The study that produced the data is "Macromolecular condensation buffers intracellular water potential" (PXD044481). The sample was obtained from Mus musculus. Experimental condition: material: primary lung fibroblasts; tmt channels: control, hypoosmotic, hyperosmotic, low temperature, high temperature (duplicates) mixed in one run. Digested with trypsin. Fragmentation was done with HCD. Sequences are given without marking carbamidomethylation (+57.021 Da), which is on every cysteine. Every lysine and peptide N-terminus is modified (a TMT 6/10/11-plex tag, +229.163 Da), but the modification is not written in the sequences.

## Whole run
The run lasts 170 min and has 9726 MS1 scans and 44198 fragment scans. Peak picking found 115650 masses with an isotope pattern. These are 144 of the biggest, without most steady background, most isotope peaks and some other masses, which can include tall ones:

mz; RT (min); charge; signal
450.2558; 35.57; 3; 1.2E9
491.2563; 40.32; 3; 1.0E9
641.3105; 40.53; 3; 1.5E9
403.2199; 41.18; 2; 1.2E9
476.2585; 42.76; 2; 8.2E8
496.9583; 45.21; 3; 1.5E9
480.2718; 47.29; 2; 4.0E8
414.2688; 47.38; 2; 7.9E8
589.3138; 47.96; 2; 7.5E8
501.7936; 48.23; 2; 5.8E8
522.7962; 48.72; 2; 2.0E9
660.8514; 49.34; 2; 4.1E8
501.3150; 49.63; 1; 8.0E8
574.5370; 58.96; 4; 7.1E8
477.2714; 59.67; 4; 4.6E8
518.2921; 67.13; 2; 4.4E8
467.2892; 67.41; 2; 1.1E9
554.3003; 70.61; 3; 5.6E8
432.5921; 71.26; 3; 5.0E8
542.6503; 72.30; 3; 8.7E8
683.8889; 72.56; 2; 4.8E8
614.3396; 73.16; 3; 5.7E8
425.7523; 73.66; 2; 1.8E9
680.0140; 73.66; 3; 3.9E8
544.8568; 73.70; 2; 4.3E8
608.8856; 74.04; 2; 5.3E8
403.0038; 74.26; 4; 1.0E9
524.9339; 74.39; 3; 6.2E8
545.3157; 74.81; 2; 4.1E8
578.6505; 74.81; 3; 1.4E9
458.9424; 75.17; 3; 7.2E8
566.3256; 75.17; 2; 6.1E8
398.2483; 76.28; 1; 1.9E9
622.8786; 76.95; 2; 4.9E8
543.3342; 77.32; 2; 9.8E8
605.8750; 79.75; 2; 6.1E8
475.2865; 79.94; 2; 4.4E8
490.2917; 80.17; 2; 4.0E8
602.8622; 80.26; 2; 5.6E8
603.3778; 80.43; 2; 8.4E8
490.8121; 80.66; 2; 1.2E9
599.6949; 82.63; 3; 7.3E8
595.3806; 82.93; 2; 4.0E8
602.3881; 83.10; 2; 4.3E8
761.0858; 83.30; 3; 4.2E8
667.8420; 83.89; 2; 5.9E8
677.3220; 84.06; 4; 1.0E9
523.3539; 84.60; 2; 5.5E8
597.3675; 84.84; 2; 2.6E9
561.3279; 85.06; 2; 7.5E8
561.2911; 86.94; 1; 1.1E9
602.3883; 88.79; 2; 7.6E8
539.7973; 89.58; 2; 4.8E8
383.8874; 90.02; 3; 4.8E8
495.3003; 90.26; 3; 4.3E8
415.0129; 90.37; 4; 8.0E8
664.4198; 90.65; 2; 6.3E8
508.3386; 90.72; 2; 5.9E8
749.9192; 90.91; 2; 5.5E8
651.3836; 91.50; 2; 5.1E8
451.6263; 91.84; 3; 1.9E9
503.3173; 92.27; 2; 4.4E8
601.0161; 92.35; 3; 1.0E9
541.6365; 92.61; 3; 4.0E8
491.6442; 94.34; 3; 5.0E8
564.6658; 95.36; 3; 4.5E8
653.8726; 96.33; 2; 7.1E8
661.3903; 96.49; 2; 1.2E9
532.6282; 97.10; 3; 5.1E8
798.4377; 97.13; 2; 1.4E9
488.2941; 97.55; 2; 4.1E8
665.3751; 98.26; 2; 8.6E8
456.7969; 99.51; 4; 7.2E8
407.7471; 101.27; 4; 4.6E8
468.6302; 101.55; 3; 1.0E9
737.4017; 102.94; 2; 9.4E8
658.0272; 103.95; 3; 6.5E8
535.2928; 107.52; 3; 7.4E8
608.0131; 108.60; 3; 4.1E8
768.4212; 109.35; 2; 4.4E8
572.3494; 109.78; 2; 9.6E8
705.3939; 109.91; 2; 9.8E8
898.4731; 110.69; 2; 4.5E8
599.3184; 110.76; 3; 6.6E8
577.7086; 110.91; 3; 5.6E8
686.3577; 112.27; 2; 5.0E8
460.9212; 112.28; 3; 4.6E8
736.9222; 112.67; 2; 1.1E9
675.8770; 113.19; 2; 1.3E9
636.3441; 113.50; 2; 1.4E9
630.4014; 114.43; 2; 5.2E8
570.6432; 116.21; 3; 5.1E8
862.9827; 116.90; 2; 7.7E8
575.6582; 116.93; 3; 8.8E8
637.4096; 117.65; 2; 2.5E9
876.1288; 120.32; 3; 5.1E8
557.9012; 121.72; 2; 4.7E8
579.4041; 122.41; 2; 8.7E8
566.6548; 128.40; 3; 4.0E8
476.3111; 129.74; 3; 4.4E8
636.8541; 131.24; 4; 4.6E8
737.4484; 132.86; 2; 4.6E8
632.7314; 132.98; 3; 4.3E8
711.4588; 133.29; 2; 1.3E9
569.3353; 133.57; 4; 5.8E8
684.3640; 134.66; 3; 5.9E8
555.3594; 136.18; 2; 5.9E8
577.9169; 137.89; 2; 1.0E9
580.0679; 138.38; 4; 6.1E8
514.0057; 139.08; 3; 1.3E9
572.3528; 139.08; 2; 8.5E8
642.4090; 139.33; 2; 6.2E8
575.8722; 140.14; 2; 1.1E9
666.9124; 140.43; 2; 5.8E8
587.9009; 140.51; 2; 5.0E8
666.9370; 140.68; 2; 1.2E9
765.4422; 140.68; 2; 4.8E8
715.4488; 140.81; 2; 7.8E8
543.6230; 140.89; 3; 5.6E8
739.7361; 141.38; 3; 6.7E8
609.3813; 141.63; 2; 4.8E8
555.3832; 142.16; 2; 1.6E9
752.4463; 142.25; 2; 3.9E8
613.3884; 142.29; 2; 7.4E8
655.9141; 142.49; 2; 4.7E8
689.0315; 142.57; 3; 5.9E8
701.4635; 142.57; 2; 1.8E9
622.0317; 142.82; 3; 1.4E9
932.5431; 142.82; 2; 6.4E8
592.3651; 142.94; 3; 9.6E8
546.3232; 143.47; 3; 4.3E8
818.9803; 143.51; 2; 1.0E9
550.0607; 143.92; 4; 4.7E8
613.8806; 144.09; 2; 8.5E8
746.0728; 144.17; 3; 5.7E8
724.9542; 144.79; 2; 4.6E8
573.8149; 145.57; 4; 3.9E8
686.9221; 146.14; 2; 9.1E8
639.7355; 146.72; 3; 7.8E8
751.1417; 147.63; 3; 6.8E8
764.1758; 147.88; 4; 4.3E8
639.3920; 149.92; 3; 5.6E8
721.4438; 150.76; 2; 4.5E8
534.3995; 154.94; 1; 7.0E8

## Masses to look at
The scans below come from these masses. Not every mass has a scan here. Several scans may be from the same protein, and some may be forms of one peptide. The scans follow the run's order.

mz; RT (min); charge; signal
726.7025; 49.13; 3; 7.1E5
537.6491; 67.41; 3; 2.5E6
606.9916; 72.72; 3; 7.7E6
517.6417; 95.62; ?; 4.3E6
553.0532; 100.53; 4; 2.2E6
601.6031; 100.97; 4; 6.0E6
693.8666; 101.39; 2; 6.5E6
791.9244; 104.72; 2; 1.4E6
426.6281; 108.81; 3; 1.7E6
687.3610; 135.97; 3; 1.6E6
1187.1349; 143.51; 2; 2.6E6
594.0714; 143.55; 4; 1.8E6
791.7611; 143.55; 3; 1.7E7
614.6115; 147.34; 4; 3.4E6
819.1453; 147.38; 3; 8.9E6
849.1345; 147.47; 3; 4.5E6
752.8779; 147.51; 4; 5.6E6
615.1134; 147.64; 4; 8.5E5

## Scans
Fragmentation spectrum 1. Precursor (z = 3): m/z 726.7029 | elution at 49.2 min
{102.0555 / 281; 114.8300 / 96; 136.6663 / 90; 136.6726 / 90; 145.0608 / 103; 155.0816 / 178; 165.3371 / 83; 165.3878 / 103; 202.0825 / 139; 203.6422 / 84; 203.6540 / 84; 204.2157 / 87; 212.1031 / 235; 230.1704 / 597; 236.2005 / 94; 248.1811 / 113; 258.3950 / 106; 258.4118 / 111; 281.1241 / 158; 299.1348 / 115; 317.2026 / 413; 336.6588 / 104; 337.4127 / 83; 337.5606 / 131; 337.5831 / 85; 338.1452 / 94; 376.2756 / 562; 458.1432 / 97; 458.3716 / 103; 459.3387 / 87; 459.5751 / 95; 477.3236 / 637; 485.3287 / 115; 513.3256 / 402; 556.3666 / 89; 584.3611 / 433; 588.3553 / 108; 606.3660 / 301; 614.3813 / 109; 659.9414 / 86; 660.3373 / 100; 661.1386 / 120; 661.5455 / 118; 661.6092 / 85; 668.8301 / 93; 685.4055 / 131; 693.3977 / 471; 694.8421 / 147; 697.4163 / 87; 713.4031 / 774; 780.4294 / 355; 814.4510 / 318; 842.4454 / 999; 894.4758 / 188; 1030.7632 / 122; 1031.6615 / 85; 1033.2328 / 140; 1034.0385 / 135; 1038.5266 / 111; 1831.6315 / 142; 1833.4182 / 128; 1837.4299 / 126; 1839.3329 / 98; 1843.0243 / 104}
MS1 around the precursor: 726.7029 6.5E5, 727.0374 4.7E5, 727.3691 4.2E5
Assignments: 376.28 [y1 +K]; 477.32 [y2 +T]; 606.37 [y3 +E]; 693.40 [y4 +S]; 780.43 [y5 +S]; 894.48 [y6 +N]; 1038.53 [y8 +GS]; 668.83 [y12++]; 317.20 [b1 +S]; 513.33 [b3 +PV]; 584.36 [b4 +A]; 713.40 [b5 +E]; 842.45 [b6 +E]; 588.36 [y3-H2O]; 485.33 [a3]; 556.37 [a4]; 685.41 [a5]; 814.45 [a6]; 145.06 [int. GS]; 155.08 [int. PG]; 202.08 [int. SN]; 212.10 [int. PGG]; 299.13 [int. PGGS]; 102.06 [Imm-E]; 230.17 [tag ion]
ID: SPVAEEPGGSGSNSSETK
Confidence in the match: almost certain, 99%

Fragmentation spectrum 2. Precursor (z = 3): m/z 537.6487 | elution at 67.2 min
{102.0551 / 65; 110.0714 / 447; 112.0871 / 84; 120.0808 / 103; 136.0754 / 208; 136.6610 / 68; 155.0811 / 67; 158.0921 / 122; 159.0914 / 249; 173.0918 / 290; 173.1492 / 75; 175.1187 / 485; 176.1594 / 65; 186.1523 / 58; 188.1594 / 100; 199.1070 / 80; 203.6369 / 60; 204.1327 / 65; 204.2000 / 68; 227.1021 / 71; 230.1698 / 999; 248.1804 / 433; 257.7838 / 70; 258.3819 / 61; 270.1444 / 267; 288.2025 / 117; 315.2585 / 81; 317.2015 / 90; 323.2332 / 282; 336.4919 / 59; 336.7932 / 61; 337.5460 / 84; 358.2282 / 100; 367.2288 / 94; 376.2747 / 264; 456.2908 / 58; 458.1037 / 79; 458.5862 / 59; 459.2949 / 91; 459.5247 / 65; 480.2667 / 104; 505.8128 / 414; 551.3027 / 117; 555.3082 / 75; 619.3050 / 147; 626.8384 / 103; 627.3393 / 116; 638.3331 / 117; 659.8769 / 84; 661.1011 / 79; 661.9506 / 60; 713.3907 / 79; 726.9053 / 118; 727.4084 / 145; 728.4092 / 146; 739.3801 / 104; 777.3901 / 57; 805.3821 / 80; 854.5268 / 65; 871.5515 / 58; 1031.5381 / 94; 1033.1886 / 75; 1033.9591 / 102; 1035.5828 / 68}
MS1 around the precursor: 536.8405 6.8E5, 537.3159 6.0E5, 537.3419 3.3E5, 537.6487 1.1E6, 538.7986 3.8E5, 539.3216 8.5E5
Assignments: 376.27 [y1 +K]; 323.23 [y3++ +LR]; 871.55 [y5 +PE]; 317.20 [b1 +S]; 480.27 [b2 +Y]; 551.30 [b3 +A]; 638.33 [b4 +S]; 739.38 [b5 +T]; 854.53 [y5-NH3]; 102.06 [Imm-E]; 112.09 [Imm-R-NH3]; 136.08 [Imm-Y]; 230.17 [tag ion]
ID: SYASTPELRK with an M+1 precursor
Confidence in the match: almost certain, 99%

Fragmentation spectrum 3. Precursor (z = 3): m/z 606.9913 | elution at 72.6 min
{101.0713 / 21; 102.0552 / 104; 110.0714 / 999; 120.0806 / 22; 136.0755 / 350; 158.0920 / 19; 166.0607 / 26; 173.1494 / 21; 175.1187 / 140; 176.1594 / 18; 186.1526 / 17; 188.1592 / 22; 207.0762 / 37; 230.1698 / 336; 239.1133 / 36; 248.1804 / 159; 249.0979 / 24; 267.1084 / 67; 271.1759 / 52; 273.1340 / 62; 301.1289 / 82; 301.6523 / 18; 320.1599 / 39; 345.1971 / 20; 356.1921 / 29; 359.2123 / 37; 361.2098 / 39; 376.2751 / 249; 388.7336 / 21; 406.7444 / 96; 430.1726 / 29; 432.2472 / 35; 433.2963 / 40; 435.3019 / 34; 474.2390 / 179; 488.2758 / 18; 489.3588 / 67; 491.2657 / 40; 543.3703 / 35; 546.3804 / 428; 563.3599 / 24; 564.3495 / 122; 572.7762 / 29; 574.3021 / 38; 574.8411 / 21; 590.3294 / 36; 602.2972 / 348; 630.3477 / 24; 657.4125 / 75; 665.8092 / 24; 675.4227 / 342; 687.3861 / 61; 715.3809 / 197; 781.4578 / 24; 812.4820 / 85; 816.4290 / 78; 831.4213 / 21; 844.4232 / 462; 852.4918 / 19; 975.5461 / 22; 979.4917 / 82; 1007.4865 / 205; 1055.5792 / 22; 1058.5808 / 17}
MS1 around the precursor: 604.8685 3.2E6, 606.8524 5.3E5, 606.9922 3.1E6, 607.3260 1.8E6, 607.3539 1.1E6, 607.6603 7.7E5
Assignments: 376.28 [y1 +K]; 489.36 [y2 +L]; 546.38 [y3 +G]; 675.42 [y4 +E]; 812.48 [y5 +H]; 406.74 [y5++]; 975.55 [y6 +Y]; 488.28 [y6++]; 359.21 [b1 +E]; 474.24 [b2 +D]; 602.30 [b3 +Q]; 715.38 [b4 +I]; 844.42 [b5 +E]; 1007.49 [b6 +Y]; 572.78 [b7++ +H]; 665.81 [b9++ +EG]; 657.41 [y4-H2O]; 574.30 [a3]; 687.39 [a4]; 816.43 [a5]; 979.49 [a6]; 239.11 [int. HE-CO]; 249.10 [int. HE-H2O]; 267.11 [int. HE]; 273.13 [int. YH-CO]; 301.13 [int. YH]; 430.17 [int. EYH]; 101.07 [Imm-Q]; 102.06 [Imm-E]; 110.07 [Imm-H]; 136.08 [Imm-Y]; 230.17 [tag ion]
ID: EDQIEYHEGLK
Confidence in the match: almost certain, 99%

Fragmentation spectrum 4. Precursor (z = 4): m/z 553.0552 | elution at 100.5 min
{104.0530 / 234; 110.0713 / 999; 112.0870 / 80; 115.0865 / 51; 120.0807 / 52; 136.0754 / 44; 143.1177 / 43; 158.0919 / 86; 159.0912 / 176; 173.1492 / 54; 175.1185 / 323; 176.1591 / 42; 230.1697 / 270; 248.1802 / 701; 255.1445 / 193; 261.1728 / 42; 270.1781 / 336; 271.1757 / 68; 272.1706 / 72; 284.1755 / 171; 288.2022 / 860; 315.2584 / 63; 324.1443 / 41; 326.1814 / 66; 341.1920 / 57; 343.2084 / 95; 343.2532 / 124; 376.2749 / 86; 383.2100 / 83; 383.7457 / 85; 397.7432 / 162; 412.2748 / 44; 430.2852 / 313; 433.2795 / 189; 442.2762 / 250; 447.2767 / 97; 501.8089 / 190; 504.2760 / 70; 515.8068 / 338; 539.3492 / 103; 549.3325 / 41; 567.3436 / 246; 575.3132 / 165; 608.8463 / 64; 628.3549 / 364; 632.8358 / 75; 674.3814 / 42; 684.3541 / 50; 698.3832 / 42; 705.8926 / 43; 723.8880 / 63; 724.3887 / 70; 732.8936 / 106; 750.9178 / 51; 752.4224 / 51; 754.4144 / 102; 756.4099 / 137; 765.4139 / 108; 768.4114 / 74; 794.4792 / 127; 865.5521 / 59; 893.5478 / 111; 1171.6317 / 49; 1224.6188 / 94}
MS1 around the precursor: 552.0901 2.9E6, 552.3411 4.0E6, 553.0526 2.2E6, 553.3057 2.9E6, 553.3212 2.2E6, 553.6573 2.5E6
Assignments: 175.12 [y1 +R]; 288.20 [y2 +L]; 504.28 [y4 +TD]; 575.31 [y5 +A]; 674.38 [y6 +V]; 1171.63 [y11]; 756.41 [y14++ +PSR]; 343.25 [b1 +I]; 430.29 [b2 +S]; 567.34 [b3 +H]; 284.18 [b3++]; 698.38 [b4 +M]; 632.84 [b9++]; 732.89 [b11++ +LS]; 768.41 [b12++ +A]; 158.09 [y1-NH3]; 271.18 [y2-NH3]; 412.27 [b2-H2O]; 549.33 [b3-H2O]; 723.89 [b11-H2O++]; 315.26 [a1]; 539.35 [a3]; 341.19 [int. PSR]; 104.05 [Imm-M]; 110.07 [Imm-H]; 112.09 [Imm-R-NH3]; 230.17 [tag ion]; 724.39 [b11-H2O++ 13C]
ID: ISHMPSRPELSAVATDLR
Confidence in the match: almost certain, 99%

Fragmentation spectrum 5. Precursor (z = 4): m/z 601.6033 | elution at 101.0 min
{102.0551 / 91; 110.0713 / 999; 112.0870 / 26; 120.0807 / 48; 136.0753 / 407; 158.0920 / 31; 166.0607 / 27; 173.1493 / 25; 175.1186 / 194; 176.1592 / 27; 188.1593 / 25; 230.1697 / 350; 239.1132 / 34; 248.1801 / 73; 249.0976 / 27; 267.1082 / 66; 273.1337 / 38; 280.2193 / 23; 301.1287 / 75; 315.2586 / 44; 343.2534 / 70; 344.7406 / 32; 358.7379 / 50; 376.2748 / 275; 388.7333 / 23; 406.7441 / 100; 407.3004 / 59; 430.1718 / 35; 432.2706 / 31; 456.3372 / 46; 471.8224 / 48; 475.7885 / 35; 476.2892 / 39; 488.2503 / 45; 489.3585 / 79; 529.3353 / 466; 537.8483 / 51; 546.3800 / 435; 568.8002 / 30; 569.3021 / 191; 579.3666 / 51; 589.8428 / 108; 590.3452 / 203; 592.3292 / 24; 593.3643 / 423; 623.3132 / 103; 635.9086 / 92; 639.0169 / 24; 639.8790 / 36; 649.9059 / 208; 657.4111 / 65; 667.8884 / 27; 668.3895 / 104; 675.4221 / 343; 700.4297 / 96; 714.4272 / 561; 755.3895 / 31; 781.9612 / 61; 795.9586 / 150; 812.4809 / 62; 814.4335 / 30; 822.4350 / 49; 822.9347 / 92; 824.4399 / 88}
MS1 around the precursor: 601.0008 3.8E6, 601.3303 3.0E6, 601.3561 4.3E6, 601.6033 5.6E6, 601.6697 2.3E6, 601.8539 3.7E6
Assignments: 376.27 [y1 +K]; 489.36 [y2 +L]; 546.38 [y3 +G]; 675.42 [y4 +E]; 812.48 [y5 +H]; 406.74 [y5++]; 343.25 [b1 +L]; 456.34 [b2 +I]; 407.30 [b3++ +K]; 471.82 [b4++ +E]; 529.34 [b5++ +D]; 593.36 [b6++ +Q]; 649.91 [b7++ +I]; 714.43 [b8++ +E]; 795.96 [b9++ +Y]; 657.41 [y4-H2O]; 315.26 [a1]; 239.11 [int. HE-CO]; 249.10 [int. HE-H2O]; 267.11 [int. HE]; 273.13 [int. YH-CO]; 301.13 [int. YH]; 430.17 [int. EYH]; 102.06 [Imm-E]; 110.07 [Imm-H]; 136.08 [Imm-Y]; 230.17 [tag ion]
ID: LIKEDQIEYHEGLK with an M+1 precursor
Confidence in the match: almost certain, 99%

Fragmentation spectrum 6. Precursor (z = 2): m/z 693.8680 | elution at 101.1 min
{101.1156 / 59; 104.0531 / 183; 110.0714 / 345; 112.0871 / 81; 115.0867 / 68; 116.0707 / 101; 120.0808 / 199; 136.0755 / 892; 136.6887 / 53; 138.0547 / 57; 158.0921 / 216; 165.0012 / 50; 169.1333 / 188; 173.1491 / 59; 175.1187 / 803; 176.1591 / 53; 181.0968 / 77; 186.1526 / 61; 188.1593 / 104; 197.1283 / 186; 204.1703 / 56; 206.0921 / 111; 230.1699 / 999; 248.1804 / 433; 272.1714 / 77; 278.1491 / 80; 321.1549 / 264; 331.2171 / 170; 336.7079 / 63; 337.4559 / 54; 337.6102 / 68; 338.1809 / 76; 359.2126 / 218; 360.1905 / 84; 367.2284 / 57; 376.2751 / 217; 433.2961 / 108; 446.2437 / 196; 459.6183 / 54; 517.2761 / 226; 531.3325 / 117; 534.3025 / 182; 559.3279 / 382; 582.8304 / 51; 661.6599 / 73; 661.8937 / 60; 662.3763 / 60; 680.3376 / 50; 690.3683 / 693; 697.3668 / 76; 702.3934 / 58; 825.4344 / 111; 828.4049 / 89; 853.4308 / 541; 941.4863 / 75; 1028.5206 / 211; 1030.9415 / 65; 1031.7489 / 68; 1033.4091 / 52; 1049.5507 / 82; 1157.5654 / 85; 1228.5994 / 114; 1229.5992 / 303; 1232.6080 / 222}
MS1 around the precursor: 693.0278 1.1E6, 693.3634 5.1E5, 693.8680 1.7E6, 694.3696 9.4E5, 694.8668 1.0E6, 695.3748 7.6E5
Assignments: 175.12 [y1 +R]; 338.18 [y2 +Y]; 534.30 [y4 +PV]; 697.37 [y5 +Y]; 828.40 [y6 +M]; 941.49 [y7 +L]; 1028.52 [y8 +S]; 359.21 [b1 +E]; 446.24 [b2 +S]; 559.33 [b3 +L]; 690.37 [b4 +M]; 853.43 [b5 +Y]; 1049.55 [b7 +PV]; 158.09 [y1-NH3]; 321.15 [y2-NH3]; 517.28 [y4-NH3]; 680.34 [y5-NH3]; 331.22 [a1]; 531.33 [a3]; 662.38 [a4]; 825.43 [a5]; 169.13 [int. PV-CO]; 197.13 [int. PV]; 360.19 [int. YPV]; 104.05 [Imm-M]; 112.09 [Imm-R-NH3]; 136.08 [Imm-Y]; 230.17 [tag ion]
ID: ESLMYPVYR
Confidence in the match: almost certain, 99%

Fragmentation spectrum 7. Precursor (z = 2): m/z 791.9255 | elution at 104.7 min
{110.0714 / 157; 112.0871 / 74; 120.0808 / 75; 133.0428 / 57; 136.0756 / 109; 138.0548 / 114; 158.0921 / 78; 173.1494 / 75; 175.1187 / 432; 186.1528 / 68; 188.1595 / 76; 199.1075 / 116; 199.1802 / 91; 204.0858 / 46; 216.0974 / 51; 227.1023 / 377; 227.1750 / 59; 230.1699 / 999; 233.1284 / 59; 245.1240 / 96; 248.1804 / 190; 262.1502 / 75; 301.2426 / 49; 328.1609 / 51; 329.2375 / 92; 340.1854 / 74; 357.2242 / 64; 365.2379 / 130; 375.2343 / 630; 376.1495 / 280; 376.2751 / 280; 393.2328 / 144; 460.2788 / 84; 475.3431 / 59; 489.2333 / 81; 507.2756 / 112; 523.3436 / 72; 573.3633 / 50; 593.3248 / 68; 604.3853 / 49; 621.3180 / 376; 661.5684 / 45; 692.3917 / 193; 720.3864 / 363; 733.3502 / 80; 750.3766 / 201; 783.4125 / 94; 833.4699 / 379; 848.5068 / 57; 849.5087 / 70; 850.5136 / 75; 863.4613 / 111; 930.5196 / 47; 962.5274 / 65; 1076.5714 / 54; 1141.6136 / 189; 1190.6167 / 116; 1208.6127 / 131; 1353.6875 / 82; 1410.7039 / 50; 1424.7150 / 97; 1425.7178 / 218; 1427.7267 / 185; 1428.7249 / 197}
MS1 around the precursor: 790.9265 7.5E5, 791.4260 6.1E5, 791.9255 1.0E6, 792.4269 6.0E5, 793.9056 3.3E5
Assignments: 175.12 [y1 +R]; 262.15 [y2 +S]; 375.23 [y3 +I]; 750.38 [y6 +PYD]; 863.46 [y7 +L]; 962.53 [y8 +V]; 1076.57 [y9 +N]; 1190.62 [y10 +N]; 393.23 [b1 +Y]; 507.28 [b2 +N]; 621.32 [b3 +N]; 720.39 [b4 +V]; 833.47 [b5 +L]; 930.52 [b6 +P]; 1208.61 [b8 +YD]; 158.09 [y1-NH3]; 245.12 [y2-NH3]; 357.22 [y3-H2O]; 733.35 [y6-NH3]; 365.24 [a1]; 593.32 [a3]; 692.39 [a4]; 783.41 [precursor-NH3++]; 328.16 [int. NNV]; 376.15 [int. PYD]; 489.23 [int. LPYD]; 112.09 [Imm-R-NH3]; 136.08 [Imm-Y]; 230.17 [tag ion]
ID: YNNVLPYDISR
Confidence in the match: almost certain, 99%

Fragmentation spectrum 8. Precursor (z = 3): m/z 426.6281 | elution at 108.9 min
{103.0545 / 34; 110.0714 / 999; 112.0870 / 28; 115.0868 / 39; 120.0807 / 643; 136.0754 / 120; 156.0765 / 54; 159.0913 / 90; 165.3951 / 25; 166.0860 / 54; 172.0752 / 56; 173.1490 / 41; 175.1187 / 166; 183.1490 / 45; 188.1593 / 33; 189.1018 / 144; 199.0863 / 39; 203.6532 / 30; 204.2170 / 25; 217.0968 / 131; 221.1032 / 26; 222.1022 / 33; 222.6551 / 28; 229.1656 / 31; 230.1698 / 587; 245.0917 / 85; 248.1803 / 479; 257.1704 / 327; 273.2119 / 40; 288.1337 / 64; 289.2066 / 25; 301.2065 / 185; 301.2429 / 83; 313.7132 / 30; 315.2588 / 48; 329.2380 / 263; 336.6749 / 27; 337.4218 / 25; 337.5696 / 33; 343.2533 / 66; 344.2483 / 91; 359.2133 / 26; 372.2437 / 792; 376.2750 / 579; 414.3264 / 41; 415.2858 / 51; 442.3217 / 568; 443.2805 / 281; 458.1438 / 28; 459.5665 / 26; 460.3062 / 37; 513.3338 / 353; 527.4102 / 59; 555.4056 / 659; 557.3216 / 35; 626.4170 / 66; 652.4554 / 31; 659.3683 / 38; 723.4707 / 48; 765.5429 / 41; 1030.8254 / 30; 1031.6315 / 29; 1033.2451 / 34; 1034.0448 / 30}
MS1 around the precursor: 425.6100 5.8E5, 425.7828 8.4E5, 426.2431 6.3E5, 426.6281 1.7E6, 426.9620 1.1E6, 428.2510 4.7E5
Assignments: 376.28 [y1 +K]; 513.33 [y2 +H]; 257.17 [y2++]; 626.42 [y3 +L]; 313.71 [y3++]; 723.47 [y4 +P]; 329.24 [b1 +V]; 442.32 [b2 +L]; 555.41 [b3 +L]; 652.46 [b4 +P]; 765.54 [b5 +L]; 301.24 [a1]; 414.33 [a2]; 527.41 [a3]; 110.07 [Imm-H]; 230.17 [tag ion]
ID: VLLPLHK
Confidence in the match: almost certain, 99%

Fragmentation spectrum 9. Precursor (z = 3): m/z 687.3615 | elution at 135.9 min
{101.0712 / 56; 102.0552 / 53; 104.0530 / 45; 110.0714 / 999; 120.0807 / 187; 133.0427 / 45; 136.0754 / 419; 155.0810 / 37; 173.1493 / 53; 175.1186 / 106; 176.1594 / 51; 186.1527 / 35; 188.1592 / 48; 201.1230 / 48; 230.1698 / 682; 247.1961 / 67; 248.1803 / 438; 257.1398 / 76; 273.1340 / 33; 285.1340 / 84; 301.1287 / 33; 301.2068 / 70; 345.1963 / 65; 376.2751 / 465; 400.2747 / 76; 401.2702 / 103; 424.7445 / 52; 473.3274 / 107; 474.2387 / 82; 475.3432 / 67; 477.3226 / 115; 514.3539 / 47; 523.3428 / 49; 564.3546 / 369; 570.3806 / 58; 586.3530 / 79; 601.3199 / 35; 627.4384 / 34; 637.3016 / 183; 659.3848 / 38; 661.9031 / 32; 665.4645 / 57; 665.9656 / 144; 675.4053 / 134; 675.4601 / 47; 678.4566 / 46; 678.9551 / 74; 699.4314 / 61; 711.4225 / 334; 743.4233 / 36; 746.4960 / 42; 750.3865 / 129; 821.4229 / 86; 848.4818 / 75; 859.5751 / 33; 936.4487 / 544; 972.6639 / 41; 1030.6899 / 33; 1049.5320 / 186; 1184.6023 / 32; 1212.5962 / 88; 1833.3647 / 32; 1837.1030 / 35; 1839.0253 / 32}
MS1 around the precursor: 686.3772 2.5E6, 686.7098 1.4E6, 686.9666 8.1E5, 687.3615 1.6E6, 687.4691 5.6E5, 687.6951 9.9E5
Assignments: 376.28 [y1 +K]; 477.32 [y2 +T]; 564.35 [y3 +S]; 711.42 [y4 +F]; 848.48 [y5 +H]; 424.74 [y5++]; 345.20 [b1 +D]; 474.24 [b2 +E]; 637.30 [b3 +Y]; 750.39 [b4 +L]; 821.42 [b5 +A]; 936.45 [b6 +D]; 1049.53 [b7 +L]; 1212.60 [b8 +Y]; 1184.60 [a8]; 257.14 [int. HF-CO]; 273.13 [int. YH-CO]; 285.13 [int. HF]; 301.13 [int. YH]; 102.06 [Imm-E]; 110.07 [Imm-H]; 120.08 [Imm-F]; 136.08 [Imm-Y]; 230.17 [tag ion]
ID: DEYLADLYHFSTK
Confidence in the match: almost certain, 99%

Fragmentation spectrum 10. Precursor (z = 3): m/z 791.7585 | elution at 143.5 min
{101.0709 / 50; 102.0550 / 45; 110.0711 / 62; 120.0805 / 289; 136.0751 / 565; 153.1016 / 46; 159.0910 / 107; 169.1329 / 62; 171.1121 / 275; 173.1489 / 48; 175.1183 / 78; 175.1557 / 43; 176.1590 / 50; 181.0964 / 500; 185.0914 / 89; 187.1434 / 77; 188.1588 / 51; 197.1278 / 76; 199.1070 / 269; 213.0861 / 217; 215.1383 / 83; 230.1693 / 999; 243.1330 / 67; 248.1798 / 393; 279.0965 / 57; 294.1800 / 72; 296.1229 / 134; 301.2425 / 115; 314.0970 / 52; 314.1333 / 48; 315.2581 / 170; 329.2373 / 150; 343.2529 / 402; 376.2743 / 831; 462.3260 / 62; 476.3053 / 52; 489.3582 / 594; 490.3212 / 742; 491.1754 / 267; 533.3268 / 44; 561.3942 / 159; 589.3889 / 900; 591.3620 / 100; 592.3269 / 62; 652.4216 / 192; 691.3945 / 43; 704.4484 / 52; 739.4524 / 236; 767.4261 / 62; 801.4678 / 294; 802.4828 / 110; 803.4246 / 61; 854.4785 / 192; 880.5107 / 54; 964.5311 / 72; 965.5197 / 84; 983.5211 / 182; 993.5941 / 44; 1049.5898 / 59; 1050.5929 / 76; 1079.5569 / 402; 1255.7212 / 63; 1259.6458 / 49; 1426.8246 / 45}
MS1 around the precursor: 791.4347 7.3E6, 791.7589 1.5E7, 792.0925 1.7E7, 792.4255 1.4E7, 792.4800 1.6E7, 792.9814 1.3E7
Assignments: 376.27 [y1 +K]; 489.36 [y2 +L]; 652.42 [y3 +Y]; 739.45 [y4 +S]; 854.48 [y5 +D]; 983.52 [y6 +E]; 343.25 [b1 +I]; 490.32 [b2 +F]; 589.39 [b3 +V]; 801.47 [b5 +PD]; 964.53 [b6 +Y]; 1079.56 [b7 +D]; 965.52 [y6-H2O]; 1259.65 [b9-H2O]; 315.26 [a1]; 462.33 [a2]; 561.39 [a3]; 169.13 [int. VP-CO]; 171.11 [int. PT-CO]; 181.10 [int. PT-H2O]; 185.09 [int. PD-CO]; 187.14 [int. TI-CO]; 197.13 [int. VP]; 199.11 [int. PT]; 213.09 [int. PD]; 215.14 [int. TI]; 243.13 [int. IE]; 279.10 [int. DY]; 296.12 [int. DPT-H2O]; 314.13 [int. DPT]; 491.18 [int. PDYD]; 102.06 [Imm-E]; 120.08 [Imm-F]; 136.08 [Imm-Y]; 230.17 [tag ion]
ID: IFVPDYDPTIEDSYLK
Confidence in the match: almost certain, 99%
Likely interfering peptide: VFGFSLITNK (2+, m/z 792.48): 476.31 [b2]; 533.33 [b3]; 591.36 [y3]; 704.45 [y4]; 767.43 [b5]; 880.51 [b6]; 993.59 [b7]; 1255.72 [y9]

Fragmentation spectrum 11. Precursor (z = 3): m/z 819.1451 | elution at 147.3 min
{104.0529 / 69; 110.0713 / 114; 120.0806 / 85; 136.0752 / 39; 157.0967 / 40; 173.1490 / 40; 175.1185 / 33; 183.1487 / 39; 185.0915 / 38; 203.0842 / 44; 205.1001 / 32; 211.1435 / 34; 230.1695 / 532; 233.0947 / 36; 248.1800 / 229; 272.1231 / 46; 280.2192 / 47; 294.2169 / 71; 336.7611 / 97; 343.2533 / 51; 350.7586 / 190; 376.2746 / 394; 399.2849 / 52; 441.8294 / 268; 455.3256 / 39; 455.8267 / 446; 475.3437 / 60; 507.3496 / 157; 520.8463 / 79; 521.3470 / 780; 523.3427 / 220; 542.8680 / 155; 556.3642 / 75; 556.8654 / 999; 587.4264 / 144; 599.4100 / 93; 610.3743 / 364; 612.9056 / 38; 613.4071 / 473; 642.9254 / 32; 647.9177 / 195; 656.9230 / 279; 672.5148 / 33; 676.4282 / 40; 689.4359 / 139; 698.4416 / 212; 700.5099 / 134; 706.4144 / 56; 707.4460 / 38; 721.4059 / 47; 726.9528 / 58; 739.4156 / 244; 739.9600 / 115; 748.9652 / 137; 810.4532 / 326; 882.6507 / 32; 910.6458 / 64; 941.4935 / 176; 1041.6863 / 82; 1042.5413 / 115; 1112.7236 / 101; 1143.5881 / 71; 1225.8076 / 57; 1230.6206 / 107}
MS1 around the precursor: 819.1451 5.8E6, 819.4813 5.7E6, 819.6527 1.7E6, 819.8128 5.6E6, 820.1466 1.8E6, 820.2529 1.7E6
Assignments: 376.27 [y1 +K]; 523.34 [y2 +F]; 610.37 [y3 +S]; 739.42 [y4 +E]; 810.45 [y5 +A]; 941.49 [y6 +M]; 1042.54 [y7 +T]; 1143.59 [y8 +T]; 1230.62 [y9 +S]; 587.43 [b1 +K]; 294.22 [b1++]; 700.51 [b2 +L]; 350.76 [b2++]; 399.28 [b3++ +P]; 910.65 [b4 +L]; 455.83 [b4++]; 1041.69 [b5 +M]; 521.35 [b5++]; 1112.72 [b6 +A]; 556.87 [b6++]; 1225.81 [b7 +L]; 613.41 [b7++]; 656.92 [b8++ +S]; 707.45 [b9++ +T]; 721.41 [y4-H2O]; 647.92 [b8-H2O++]; 698.44 [b9-H2O++]; 748.97 [b10-H2O++]; 672.51 [a2]; 882.65 [a4]; 183.15 [int. LP-CO]; 203.08 [int. MA]; 205.10 [int. TM-CO]; 211.14 [int. LP]; 233.09 [int. TM]; 104.05 [Imm-M]; 120.08 [Imm-F]; 230.17 [tag ion]
ID: KLPLMALSTTMAESFK
Confidence in the match: almost certain, 99%

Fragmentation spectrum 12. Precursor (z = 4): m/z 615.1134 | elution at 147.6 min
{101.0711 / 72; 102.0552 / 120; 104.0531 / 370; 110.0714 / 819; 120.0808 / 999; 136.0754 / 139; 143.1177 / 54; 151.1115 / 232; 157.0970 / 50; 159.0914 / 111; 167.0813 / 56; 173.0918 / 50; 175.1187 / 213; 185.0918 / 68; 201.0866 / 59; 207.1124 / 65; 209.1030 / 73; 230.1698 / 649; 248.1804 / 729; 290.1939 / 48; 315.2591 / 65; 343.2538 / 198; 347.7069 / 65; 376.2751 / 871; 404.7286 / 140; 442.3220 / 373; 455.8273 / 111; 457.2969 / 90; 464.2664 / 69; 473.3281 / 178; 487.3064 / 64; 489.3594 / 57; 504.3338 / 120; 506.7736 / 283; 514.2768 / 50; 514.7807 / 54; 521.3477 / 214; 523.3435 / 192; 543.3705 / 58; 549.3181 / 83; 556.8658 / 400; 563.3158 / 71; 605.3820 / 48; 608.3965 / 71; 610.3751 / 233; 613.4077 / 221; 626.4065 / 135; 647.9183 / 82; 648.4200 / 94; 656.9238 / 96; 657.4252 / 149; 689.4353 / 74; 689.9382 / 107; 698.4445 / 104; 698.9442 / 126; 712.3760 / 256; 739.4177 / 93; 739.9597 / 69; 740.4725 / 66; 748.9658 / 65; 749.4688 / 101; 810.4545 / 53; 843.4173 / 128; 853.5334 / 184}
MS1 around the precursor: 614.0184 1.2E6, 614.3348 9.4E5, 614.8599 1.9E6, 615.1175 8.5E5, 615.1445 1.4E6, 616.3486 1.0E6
Assignments: 376.28 [y1 +K]; 523.34 [y2 +F]; 610.38 [y3 +S]; 739.42 [y4 +E]; 810.45 [y5 +A]; 455.83 [b4++]; 521.35 [b5++ +M]; 556.87 [b6++ +A]; 613.41 [b7++ +L]; 656.92 [b8++ +S]; 647.92 [b8-H2O++]; 698.44 [b9-H2O++]; 748.97 [b10-H2O++]; 102.06 [Imm-E]; 104.05 [Imm-M]; 120.08 [Imm-F]; 230.17 [tag ion]; 648.42 [b8-H2O++ 13C]; 657.43 [b8++ 13C]; 698.94 [b9-H2O++ 13C]; 749.47 [b10-H2O++ 13C]
ID: KLPLMALSTTMAESFK with an M+2 precursor
Confidence in the match: almost certain, 99%

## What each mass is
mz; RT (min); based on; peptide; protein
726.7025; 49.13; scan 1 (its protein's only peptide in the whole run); SPVAEEPGGSGSNSSETK; Sh3bp5l (rests on one peptide)
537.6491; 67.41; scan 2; SYASTPELRK with an M+1 precursor; Dock11 (or a close relative)
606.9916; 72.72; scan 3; EDQIEYHEGLK; Dock11
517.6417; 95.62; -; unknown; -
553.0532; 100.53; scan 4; ISHMPSRPELSAVATDLR; Rnd3
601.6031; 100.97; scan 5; LIKEDQIEYHEGLK with an M+1 precursor; Dock11
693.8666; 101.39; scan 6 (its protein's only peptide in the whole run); ESLMYPVYR; Mmp10 (rests on one peptide)
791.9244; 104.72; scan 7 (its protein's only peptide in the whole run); YNNVLPYDISR; Ptprj (rests on one peptide)
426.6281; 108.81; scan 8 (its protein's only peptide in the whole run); VLLPLHK; Ppp2r5c (rests on one peptide)
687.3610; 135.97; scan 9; DEYLADLYHFSTK; Sh3bp1
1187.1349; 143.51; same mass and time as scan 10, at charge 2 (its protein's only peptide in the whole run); IFVPDYDPTIEDSYLK; Mras (rests on one peptide)
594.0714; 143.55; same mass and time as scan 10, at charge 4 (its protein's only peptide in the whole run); IFVPDYDPTIEDSYLK; Mras (rests on one peptide)
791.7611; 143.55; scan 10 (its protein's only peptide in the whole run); IFVPDYDPTIEDSYLK; Mras (rests on one peptide)
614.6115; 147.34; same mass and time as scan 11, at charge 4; KLPLMALSTTMAESFK; Sh3bp1
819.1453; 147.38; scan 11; KLPLMALSTTMAESFK; Sh3bp1
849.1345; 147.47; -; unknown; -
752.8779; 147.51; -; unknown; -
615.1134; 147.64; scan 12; KLPLMALSTTMAESFK with an M+2 precursor; Sh3bp1

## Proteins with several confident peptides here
- Scans 2, 3 and 5: 3 peptides of Dedicator of cytokinesis protein 11 (Dock11, A2AF47). These scans cover residues 1610-1619 and 2004-2017 of its 2073 residues. 1 of the peptides could also come from a close relative.
- Scans 9, 11 and 12: 2 peptides of SH3 domain-binding protein 1 (Sh3bp1, P55194). These scans cover residues 71-86 and 207-219 of its 680 residues.